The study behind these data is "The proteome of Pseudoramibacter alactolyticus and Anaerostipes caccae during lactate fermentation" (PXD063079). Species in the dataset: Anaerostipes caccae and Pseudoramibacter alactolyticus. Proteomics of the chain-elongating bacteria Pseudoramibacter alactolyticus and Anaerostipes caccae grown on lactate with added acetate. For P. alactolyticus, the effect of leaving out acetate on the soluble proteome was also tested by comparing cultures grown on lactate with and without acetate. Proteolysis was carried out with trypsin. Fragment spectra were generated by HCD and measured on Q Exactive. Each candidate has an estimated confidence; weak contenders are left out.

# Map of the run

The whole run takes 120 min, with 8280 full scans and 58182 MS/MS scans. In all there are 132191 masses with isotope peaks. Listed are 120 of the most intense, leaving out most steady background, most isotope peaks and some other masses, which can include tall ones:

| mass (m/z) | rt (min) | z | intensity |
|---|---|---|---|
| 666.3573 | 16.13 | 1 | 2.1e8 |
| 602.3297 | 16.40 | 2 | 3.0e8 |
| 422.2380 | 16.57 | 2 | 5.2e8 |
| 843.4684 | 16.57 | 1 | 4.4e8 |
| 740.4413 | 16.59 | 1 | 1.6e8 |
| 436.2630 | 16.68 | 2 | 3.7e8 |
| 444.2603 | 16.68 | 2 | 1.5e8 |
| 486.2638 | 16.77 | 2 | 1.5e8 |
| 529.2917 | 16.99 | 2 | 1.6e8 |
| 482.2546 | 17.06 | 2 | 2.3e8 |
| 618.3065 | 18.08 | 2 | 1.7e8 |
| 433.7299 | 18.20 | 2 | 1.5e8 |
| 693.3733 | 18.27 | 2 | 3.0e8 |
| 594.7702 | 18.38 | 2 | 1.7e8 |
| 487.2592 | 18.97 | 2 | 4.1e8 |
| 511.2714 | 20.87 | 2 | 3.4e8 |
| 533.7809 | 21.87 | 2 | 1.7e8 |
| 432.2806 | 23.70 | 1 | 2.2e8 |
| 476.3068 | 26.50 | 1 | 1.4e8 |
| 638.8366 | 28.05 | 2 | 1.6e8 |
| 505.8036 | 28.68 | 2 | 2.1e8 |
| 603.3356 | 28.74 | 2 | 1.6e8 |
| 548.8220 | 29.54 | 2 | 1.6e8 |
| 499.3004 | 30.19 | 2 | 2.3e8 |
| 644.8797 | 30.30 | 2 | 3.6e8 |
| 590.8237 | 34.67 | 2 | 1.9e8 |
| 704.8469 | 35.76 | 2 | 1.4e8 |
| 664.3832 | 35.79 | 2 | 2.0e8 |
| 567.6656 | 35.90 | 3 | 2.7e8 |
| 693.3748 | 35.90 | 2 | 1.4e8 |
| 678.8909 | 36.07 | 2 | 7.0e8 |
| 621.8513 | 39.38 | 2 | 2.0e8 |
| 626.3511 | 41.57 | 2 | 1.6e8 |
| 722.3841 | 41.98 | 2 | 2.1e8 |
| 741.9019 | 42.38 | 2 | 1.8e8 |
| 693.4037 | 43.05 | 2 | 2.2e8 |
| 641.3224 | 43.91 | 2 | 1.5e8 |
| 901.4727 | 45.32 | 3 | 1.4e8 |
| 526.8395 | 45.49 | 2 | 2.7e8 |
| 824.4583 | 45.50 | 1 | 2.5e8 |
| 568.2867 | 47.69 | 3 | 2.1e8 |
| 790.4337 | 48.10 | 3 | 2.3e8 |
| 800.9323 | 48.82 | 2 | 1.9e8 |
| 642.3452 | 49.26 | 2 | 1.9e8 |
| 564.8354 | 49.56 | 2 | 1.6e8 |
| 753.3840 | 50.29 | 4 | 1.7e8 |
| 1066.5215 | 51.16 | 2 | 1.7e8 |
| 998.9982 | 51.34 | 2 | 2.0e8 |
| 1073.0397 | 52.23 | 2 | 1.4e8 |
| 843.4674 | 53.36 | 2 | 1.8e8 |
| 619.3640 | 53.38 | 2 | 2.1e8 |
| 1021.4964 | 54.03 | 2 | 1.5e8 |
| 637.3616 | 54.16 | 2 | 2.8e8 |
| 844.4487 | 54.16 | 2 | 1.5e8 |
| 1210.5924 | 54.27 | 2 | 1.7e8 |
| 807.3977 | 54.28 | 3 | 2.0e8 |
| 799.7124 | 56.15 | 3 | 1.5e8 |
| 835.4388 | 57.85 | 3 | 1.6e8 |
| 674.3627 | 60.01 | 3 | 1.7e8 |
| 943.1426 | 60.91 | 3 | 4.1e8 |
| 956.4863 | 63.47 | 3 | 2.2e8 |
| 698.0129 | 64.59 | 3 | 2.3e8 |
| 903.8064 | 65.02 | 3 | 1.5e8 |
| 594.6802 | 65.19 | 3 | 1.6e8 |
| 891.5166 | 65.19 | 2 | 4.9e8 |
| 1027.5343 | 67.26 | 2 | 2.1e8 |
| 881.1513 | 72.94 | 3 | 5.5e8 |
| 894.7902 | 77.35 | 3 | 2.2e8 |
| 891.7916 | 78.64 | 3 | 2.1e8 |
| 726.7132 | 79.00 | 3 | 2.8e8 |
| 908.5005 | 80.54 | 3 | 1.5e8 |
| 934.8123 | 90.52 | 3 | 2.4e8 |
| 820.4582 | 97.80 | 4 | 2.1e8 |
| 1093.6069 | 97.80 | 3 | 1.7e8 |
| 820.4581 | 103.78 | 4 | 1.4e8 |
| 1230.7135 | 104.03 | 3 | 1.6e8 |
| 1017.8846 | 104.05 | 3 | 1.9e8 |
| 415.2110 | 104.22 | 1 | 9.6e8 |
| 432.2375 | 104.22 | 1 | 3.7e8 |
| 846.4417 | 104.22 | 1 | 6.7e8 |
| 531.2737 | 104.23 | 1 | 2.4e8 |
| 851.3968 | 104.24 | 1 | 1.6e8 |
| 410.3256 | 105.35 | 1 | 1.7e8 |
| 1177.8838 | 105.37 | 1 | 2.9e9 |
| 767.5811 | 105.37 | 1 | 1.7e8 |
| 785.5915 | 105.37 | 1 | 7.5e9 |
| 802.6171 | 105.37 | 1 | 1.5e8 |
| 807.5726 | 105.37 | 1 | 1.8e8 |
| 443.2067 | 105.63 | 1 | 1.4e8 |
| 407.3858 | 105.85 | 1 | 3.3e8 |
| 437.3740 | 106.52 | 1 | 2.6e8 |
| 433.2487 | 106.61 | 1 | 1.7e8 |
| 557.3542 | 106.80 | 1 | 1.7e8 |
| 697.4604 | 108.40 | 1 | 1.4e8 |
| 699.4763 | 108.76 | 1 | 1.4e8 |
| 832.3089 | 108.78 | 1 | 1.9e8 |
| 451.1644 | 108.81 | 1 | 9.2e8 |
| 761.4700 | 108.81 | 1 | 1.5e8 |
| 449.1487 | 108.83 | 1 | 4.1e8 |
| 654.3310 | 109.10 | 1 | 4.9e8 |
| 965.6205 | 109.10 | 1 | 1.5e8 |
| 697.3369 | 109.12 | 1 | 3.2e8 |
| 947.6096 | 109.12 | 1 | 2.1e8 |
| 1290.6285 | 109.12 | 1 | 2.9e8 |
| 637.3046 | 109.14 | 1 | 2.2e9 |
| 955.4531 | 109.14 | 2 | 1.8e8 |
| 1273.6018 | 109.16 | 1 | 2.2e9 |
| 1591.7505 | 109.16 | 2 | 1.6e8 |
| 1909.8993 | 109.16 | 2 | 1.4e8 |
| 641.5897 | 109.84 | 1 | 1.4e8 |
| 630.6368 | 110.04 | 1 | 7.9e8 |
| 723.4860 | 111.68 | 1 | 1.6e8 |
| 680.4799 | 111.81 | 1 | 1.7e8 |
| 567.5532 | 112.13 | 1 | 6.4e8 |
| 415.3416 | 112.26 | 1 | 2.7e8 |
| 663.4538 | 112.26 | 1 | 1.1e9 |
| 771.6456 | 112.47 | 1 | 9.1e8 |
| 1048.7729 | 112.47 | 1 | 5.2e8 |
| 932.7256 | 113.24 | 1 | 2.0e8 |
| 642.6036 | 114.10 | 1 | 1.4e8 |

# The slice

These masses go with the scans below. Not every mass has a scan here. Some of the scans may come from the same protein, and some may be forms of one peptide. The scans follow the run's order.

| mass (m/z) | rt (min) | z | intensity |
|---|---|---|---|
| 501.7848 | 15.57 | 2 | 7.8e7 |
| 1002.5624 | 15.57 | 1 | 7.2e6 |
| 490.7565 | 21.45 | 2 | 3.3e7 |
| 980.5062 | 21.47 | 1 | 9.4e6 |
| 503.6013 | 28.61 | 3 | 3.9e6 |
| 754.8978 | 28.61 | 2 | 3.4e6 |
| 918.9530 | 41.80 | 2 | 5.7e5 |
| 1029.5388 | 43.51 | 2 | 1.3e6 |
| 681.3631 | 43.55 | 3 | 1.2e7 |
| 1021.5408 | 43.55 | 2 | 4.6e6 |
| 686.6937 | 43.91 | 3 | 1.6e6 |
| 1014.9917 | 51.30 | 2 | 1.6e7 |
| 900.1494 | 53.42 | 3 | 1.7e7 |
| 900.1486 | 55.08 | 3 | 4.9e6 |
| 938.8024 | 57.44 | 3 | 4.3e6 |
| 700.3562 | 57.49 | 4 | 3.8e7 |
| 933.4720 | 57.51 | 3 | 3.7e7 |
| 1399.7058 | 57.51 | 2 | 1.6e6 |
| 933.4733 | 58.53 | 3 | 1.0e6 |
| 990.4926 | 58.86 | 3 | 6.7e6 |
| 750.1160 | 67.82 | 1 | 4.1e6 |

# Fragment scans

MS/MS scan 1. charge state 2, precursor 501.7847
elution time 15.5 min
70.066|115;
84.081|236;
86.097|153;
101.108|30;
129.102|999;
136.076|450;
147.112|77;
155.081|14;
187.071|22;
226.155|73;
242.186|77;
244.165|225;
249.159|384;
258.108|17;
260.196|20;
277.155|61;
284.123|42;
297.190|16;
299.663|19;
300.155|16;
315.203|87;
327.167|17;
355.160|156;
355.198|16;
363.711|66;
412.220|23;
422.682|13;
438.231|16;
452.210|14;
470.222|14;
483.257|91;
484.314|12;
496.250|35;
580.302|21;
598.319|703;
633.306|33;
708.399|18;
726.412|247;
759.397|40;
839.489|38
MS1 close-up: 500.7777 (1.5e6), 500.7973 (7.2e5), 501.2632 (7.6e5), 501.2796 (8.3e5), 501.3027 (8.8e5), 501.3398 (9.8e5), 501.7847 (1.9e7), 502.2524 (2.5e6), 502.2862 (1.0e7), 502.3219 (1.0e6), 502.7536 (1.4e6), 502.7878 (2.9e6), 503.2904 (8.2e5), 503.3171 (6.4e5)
Peptide: YLKPGEAPK 0.99
What each peak is: 70.066 imm. P; 84.081 imm. K-NH3; 86.097 imm. L/I; 101.108 imm. K; 129.102 y1-H2O; 136.076 imm. Y; 147.112 y1; 155.081 internal PG; 187.071 internal GE; 226.155 y2-H2O; 242.186 internal LK; 244.165 y2; 249.159 a2; 258.108 internal GEA; 277.155 b2; 284.123 internal PGE; 297.190 y3-H2O; 299.663 y6²⁺; 315.203 y3; 355.160 internal PGEA; 355.198 y7-NH3²⁺; 363.711 y7²⁺; 412.220 internal KPGE; 452.210 internal PGEAP; 483.257 y5-H2O; 580.302 y6-H2O; 598.319 y6; 708.399 y7-H2O; 726.412 y7; 759.397 b7; 839.489 y8

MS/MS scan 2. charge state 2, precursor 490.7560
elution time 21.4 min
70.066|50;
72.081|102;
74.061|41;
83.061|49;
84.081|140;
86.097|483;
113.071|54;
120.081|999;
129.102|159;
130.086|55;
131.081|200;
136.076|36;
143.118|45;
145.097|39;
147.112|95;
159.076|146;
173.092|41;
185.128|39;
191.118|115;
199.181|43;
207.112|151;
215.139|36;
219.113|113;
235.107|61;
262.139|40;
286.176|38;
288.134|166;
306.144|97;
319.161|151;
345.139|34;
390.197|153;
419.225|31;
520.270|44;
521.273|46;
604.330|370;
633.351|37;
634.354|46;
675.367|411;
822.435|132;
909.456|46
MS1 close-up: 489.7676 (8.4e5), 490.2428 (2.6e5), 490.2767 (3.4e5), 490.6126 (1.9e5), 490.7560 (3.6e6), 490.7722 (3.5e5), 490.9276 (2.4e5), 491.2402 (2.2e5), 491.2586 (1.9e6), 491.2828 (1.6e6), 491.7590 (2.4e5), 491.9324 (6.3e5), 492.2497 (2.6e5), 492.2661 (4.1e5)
Peptide: ASFALTAGDK 0.99
What each peak is: 74.061 imm. T; 84.081 imm. K-NH3; 86.097 imm. L/I; 120.081 imm. F; 129.102 y1-H2O; 130.086 y1-NH3; 131.081 a2; 145.097 internal TA-CO; 147.112 y1; 159.076 b2; 173.092 internal TA; 185.128 internal AL; 191.118 internal FA-CO; 207.112 internal SF-CO; 215.139 internal LT; 219.113 internal FA; 235.107 internal SF; 262.139 y2; 286.176 internal ALT; 288.134 b3-H2O; 306.144 b3; 319.161 y3; 345.139 internal TAGD; 390.197 y4; 604.330 y6; 675.367 y7; 822.435 y8

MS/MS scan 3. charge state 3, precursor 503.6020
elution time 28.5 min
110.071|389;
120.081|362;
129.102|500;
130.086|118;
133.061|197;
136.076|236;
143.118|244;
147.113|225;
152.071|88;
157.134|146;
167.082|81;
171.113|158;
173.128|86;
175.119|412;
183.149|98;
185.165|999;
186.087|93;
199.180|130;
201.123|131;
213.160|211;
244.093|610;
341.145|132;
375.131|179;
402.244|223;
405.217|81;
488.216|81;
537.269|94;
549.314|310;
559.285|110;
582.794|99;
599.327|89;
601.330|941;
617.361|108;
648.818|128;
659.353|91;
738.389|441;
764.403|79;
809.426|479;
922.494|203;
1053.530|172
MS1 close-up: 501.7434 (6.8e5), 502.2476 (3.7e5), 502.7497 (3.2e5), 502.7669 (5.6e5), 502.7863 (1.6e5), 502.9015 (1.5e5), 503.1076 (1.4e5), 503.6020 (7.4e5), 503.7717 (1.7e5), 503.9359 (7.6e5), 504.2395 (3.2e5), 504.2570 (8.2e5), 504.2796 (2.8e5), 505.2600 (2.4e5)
Peptide: VIDQMIAHPLTDR 0.99
What each peak is: 110.071 imm. H; 175.119 y1; 185.165 a2; 213.160 b2; 244.093 internal DQ; 375.131 internal DQM; 405.217 y7²⁺; 488.216 internal IDQM; 582.794 y10-NH3²⁺; 601.330 y5; 648.818 y11²⁺; 738.389 y6; 809.426 y7

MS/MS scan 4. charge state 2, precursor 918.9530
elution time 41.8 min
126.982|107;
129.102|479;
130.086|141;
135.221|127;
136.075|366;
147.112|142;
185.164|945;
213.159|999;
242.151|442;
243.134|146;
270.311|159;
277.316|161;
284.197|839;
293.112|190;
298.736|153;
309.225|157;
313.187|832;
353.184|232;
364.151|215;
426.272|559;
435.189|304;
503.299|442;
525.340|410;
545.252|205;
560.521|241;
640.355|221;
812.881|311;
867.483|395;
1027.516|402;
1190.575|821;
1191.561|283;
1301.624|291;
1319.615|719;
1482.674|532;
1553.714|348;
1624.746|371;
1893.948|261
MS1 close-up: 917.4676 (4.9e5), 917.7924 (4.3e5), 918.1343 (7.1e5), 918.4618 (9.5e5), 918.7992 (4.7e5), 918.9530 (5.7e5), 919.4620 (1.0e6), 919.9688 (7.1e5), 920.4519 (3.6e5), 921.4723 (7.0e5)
Peptide: LVAAYEYC[+57.0215]NLHGLWK 0.90
What each peak is: 129.102 y1-H2O; 130.086 y1-NH3; 136.075 imm. Y; 147.112 y1; 185.164 a2; 213.159 b2; 242.151 internal VAA; 284.197 b3; 293.112 internal YE; 364.151 internal AYE; 435.189 internal AAYE; 503.299 y4; 640.355 y5; 812.881 y13²⁺; 867.483 y7; 1027.516 y8; 1190.575 y9; 1319.615 y10; 1482.674 y11; 1553.714 y12; 1624.746 y13

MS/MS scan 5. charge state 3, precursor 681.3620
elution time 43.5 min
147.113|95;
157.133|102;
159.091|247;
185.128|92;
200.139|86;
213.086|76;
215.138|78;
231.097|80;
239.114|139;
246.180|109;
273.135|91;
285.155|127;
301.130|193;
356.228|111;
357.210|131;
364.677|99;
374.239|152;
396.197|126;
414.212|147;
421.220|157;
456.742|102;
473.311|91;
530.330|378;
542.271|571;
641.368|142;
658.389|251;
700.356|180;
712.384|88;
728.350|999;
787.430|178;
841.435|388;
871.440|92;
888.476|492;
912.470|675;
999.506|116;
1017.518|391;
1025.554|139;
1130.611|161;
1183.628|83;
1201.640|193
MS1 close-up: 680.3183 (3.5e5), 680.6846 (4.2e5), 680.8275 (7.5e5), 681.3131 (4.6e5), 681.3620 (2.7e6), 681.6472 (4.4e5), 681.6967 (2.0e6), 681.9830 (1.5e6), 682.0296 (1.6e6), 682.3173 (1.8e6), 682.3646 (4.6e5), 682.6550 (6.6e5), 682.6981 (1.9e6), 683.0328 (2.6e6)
Peptide: HYIQWIAIETEQGVQVK 0.99
What each peak is: 147.113 y1; 157.133 internal IA-CO; 159.091 imm. W; 185.128 internal IA; 213.086 internal ET-H2O; 231.097 internal ET; 246.180 y2; 273.135 a2; 285.155 internal QGV; 301.130 b2; 356.228 y3-H2O; 357.210 y3-NH3; 364.677 b5²⁺; 374.239 y3; 414.212 b3; 421.220 b6²⁺; 456.742 b7²⁺; 473.311 y4; 530.330 y5; 542.271 b4; 658.389 y6; 700.356 a5; 728.350 b5; 787.430 y7; 841.435 b6; 888.476 y8; 912.470 b7; 999.506 y9-H2O; 1017.518 y9; 1025.554 b8; 1130.611 y10; 1183.628 y11-H2O; 1201.640 y11

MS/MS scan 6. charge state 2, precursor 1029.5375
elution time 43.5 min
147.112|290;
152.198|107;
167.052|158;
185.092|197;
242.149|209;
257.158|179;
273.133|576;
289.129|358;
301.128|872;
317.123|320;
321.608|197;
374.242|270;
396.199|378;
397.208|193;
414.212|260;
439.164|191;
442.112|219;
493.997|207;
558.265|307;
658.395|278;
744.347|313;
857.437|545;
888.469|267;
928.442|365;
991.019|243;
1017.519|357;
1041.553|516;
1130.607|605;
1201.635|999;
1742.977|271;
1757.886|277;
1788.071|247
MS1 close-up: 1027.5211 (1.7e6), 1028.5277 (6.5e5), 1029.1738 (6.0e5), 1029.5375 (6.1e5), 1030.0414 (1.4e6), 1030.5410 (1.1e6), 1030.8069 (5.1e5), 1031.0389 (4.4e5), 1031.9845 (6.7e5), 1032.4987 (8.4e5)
Peptide: HYIQW[+15.9949]IAIETEQGVQVK 0.40
What each peak is: 147.112 y1; 242.149 internal IQ; 273.133 a2; 301.128 b2; 374.242 y3; 396.199 b3-H2O; 414.212 b3; 658.395 y6; 744.347 b5; 857.437 b6; 888.469 y8; 1017.519 y9; 1041.553 b8; 1130.607 y10; 1201.635 y11

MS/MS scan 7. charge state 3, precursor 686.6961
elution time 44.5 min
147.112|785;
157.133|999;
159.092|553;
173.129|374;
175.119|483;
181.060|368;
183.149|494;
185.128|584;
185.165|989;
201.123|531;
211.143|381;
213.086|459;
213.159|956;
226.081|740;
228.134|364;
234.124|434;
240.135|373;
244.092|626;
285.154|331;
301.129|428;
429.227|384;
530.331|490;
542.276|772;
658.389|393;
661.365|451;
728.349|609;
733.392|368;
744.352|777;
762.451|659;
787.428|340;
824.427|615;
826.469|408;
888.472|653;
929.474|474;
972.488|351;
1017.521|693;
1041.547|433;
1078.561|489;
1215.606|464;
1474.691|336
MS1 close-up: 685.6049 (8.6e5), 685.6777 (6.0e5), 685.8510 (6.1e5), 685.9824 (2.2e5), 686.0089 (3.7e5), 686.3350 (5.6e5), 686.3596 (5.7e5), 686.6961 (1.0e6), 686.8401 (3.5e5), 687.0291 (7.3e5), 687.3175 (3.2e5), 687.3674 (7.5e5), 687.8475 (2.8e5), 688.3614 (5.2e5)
Relative to scan 5, this peptide measures about 16.00 Da heavier. Shared peaks include that scan's b2, b4, y1, y5, y6, y7, y8 and y9. Moved by the same mass, divided by the ion's charge: scan 5's b5 to 744.352, b6²⁺ to 429.227, b8 to 1041.547.
Peptide: HYIQW[+15.9949]IAIETEQGVQVK 0.70
What each peak is: 147.112 y1; 159.092 imm. W; 285.154 internal QGV; 301.129 b2; 429.227 b6²⁺; 530.331 y5; 542.276 b4; 658.389 y6; 744.352 b5; 787.428 y7; 888.472 y8; 1017.521 y9; 1041.547 b8

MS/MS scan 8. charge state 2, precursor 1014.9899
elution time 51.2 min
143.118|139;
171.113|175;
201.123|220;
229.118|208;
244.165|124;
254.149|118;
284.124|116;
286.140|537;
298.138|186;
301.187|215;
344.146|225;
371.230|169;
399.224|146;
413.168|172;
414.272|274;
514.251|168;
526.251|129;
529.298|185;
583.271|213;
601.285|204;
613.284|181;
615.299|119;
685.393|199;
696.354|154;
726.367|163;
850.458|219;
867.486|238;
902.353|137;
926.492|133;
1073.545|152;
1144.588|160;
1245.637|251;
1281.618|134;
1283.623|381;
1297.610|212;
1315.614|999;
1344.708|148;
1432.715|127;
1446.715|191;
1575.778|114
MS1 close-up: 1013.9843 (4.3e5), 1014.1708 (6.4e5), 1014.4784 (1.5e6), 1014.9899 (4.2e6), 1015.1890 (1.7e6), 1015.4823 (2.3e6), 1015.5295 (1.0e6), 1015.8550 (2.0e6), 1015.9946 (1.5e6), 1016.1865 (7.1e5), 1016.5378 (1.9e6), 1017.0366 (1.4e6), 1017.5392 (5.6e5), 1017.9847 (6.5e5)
Peptide: DLGLDYVVNEGDGAFYGPK 0.75
What each peak is: 201.123 a2; 229.118 b2; 244.165 y2; 286.140 b3; 301.187 y3; 371.230 a4; 399.224 b4; 514.251 b5

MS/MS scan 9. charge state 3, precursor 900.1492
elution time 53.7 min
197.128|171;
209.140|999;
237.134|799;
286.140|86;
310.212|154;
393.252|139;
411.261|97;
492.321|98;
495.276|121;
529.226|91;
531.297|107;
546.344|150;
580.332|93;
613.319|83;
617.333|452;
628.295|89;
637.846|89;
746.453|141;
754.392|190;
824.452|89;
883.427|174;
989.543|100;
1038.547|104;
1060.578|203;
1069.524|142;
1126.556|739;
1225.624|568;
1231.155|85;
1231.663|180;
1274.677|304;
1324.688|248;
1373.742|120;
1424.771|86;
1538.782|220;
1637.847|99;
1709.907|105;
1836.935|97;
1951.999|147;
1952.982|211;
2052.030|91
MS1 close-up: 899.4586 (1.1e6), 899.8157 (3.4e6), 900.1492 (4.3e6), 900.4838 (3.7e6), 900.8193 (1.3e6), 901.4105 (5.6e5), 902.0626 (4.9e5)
Peptide: HVPVITVN[+0.9840]GAAVDVVVGSVEHPMLEK picked at isotope +1 0.90
What each peak is: 197.128 internal VP; 209.140 a2; 237.134 b2; 286.140 internal AVD; 310.212 internal PVI; 411.261 internal PVIT; 495.276 b10²⁺; 546.344 b5; 580.332 b12²⁺; 613.319 y11²⁺; 617.333 y5; 637.846 b13²⁺; 746.453 b7; 754.392 y6; 883.427 y7; 989.543 b10; 1060.578 b11; 1069.524 y9; 1126.556 y10; 1225.624 y11; 1231.155 y24²⁺; 1231.663 y24²⁺ iso1; 1274.677 b13; 1324.688 y12; 1373.742 b14; 1538.782 y14; 1637.847 y15; 1836.935 y18; 1951.999 y19

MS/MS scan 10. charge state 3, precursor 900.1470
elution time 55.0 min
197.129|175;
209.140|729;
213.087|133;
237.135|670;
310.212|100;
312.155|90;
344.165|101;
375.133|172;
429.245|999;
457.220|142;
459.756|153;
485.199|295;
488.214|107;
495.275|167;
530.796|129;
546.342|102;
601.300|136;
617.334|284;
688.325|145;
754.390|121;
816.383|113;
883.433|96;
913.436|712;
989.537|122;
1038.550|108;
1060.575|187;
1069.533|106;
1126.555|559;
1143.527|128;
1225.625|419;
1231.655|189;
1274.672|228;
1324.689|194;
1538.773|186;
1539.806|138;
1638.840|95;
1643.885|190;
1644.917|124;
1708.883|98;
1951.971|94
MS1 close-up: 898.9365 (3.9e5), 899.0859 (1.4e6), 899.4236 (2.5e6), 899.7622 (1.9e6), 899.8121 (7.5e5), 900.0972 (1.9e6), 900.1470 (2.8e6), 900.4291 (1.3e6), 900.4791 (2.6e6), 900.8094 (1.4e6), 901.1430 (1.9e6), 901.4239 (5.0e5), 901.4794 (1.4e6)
Peptide: HVPVITVN[+0.9840]GAAVDVVVGSVEHPMLEK picked at isotope +1 0.90
What each peak is: 197.129 internal VP; 209.140 a2; 237.135 b2; 310.212 internal PVI; 459.756 b9²⁺; 495.275 b10²⁺; 530.796 b11²⁺; 546.342 b5; 617.334 y5; 754.390 y6; 883.433 y7; 989.537 b10; 1060.575 b11; 1069.533 y9; 1126.555 y10; 1225.625 y11; 1274.672 b13; 1324.689 y12; 1538.773 y14; 1708.883 y16; 1951.971 y19

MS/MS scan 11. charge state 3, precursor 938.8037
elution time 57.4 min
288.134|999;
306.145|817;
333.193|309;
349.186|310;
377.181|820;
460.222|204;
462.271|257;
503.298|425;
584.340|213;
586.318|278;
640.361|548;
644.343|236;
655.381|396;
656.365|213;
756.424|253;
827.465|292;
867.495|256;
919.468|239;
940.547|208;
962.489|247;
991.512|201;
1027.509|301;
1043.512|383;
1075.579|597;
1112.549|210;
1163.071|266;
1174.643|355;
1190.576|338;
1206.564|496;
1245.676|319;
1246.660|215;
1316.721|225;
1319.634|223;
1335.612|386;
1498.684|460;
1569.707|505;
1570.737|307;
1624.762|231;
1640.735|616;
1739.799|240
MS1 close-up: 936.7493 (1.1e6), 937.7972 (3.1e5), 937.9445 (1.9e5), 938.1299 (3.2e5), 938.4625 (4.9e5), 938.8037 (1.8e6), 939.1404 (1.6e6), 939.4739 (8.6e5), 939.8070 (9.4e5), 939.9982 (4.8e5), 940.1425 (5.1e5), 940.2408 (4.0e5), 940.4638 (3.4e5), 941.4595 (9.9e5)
Peptide: no confident match

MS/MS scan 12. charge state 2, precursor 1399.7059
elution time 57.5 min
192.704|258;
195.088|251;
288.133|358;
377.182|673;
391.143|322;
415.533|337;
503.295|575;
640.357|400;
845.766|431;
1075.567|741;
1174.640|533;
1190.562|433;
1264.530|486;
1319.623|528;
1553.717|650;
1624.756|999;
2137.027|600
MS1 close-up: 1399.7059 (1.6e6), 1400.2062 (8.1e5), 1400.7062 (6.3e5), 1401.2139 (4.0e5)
Relative to scan 4, this peptide measures about 961.51 Da heavier. Recurring here: scan 4's y4, y5, y9, y10, y12 and y13. Moved by the same mass: scan 4's b2 to 1174.640 (b12 here).
Peptide: ASFALTAGDKLVAAYEYC[+57.0215]NLHGLWK 0.90
What each peak is: 195.088 internal HG; 288.133 b3-H2O; 377.182 b4; 503.295 y4; 640.357 y5; 1075.567 b11; 1174.640 b12; 1190.562 y9; 1319.623 y10; 1553.717 y12; 1624.756 y13; 2137.027 y18

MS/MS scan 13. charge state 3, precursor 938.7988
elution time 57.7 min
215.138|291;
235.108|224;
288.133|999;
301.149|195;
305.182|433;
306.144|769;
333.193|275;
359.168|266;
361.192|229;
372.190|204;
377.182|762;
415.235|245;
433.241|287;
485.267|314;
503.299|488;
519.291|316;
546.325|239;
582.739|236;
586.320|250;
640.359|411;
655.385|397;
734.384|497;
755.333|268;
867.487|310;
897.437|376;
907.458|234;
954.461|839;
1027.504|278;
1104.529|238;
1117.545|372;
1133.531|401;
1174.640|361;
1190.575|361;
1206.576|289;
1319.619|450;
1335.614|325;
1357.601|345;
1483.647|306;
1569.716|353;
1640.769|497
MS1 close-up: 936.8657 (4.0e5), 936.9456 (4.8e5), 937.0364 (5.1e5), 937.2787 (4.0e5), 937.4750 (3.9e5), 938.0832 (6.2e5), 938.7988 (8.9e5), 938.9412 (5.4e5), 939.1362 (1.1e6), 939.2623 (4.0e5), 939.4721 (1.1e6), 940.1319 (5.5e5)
Peptide: not identified

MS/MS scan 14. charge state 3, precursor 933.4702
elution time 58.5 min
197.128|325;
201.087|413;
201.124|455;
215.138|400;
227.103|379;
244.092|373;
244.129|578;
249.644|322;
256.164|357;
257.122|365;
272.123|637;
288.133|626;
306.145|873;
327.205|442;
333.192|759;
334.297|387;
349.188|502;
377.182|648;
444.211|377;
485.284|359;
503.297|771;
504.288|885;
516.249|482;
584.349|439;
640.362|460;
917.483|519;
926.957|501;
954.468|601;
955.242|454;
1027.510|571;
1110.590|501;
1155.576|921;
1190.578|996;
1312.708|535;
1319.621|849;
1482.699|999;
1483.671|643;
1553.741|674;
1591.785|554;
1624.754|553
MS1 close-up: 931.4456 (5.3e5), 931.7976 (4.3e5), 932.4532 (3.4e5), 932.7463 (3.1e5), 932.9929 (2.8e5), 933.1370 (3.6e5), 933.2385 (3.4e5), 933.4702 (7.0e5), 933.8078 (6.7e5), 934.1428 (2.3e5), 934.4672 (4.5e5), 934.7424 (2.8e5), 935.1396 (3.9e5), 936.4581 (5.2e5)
Same neutral mass as scan 12, at another charge. Shared peaks include that scan's b4, y4, y5, y9, y10, y12 and y13.
Peptide: ASFALTAGDKLVAAYEYC[+57.0215]NLHGLWK 0.90
What each peak is: 197.128 internal LT-H2O; 215.138 internal LT; 244.092 internal AGD; 244.129 internal DK; 288.133 b3-H2O; 306.145 b3; 333.192 y2; 349.188 a4; 377.182 b4; 503.297 y4; 640.362 y5; 1027.510 y8; 1190.578 y9; 1319.621 y10; 1482.699 y11; 1553.741 y12; 1591.785 b16-NH3; 1624.754 y13

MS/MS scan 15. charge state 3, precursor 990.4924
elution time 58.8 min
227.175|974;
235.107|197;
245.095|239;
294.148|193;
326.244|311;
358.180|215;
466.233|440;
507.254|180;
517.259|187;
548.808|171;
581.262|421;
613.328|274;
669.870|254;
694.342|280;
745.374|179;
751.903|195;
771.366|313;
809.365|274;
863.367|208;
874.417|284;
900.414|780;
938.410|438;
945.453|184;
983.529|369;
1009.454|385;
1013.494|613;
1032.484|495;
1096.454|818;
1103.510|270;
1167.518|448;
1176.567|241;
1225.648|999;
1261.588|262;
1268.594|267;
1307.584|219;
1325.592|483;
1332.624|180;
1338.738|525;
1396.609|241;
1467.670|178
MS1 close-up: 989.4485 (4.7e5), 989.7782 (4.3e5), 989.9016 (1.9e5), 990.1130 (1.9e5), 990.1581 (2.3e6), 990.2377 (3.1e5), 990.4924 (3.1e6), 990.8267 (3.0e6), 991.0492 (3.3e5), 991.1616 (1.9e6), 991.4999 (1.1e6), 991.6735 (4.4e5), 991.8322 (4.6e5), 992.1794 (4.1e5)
Peptide: unidentified

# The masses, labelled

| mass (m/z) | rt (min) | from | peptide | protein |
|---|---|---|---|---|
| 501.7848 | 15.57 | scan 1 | YLKPGEAPK | Putative superoxide reductase (E6MGT7) |
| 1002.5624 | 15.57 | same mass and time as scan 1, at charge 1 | YLKPGEAPK | Putative superoxide reductase (E6MGT7) |
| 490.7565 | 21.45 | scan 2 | ASFALTAGDK | Putative superoxide reductase (E6MGT7) |
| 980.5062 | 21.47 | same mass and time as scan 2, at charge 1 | ASFALTAGDK | Putative superoxide reductase (E6MGT7) |
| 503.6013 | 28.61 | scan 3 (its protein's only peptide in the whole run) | VIDQMIAHPLTDR | fsa (rests on one peptide) |
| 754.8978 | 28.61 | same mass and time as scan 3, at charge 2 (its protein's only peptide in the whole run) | VIDQMIAHPLTDR | fsa (rests on one peptide) |
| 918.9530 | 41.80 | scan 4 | LVAAYEYC[+57.0215]NLHGLWK | Putative superoxide reductase (E6MGT7) |
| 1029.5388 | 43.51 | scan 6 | HYIQW[+15.9949]IAIETEQGVQVK (only a guess) | Putative superoxide reductase (E6MGT7), if the peptide is right |
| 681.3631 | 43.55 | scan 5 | HYIQWIAIETEQGVQVK | Putative superoxide reductase (E6MGT7) |
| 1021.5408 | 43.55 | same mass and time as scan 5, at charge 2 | HYIQWIAIETEQGVQVK | Putative superoxide reductase (E6MGT7) |
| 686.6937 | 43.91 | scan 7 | HYIQW[+15.9949]IAIETEQGVQVK (uncertain) | Putative superoxide reductase (E6MGT7), if the peptide is right |
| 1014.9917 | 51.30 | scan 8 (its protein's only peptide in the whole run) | DLGLDYVVNEGDGAFYGPK (uncertain) | thrS, if the peptide is right (rests on one peptide) |
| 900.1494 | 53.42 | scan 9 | HVPVITVN[+0.9840]GAAVDVVVGSVEHPMLEK picked at isotope +1 | Putative superoxide reductase (E6MGT7) |
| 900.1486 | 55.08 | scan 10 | HVPVITVN[+0.9840]GAAVDVVVGSVEHPMLEK picked at isotope +1 | Putative superoxide reductase (E6MGT7) |
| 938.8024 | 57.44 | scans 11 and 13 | unassigned | - |
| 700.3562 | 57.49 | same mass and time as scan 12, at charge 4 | ASFALTAGDKLVAAYEYC[+57.0215]NLHGLWK | Putative superoxide reductase (E6MGT7) |
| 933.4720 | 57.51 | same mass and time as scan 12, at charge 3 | ASFALTAGDKLVAAYEYC[+57.0215]NLHGLWK | Putative superoxide reductase (E6MGT7) |
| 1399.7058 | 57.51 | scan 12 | ASFALTAGDKLVAAYEYC[+57.0215]NLHGLWK | Putative superoxide reductase (E6MGT7) |
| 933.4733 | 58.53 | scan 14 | ASFALTAGDKLVAAYEYC[+57.0215]NLHGLWK | Putative superoxide reductase (E6MGT7) |
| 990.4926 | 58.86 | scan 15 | unassigned | - |
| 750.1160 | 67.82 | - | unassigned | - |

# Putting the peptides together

- Scans 1, 2, 4, 5, 9, 10, 12 and 14: 6 peptides of Putative superoxide reductase (HMP0721_1220, E6MGT7). These scans cover residues 46-122 of its 125 residues. Scans 6 and 7 may belong here too.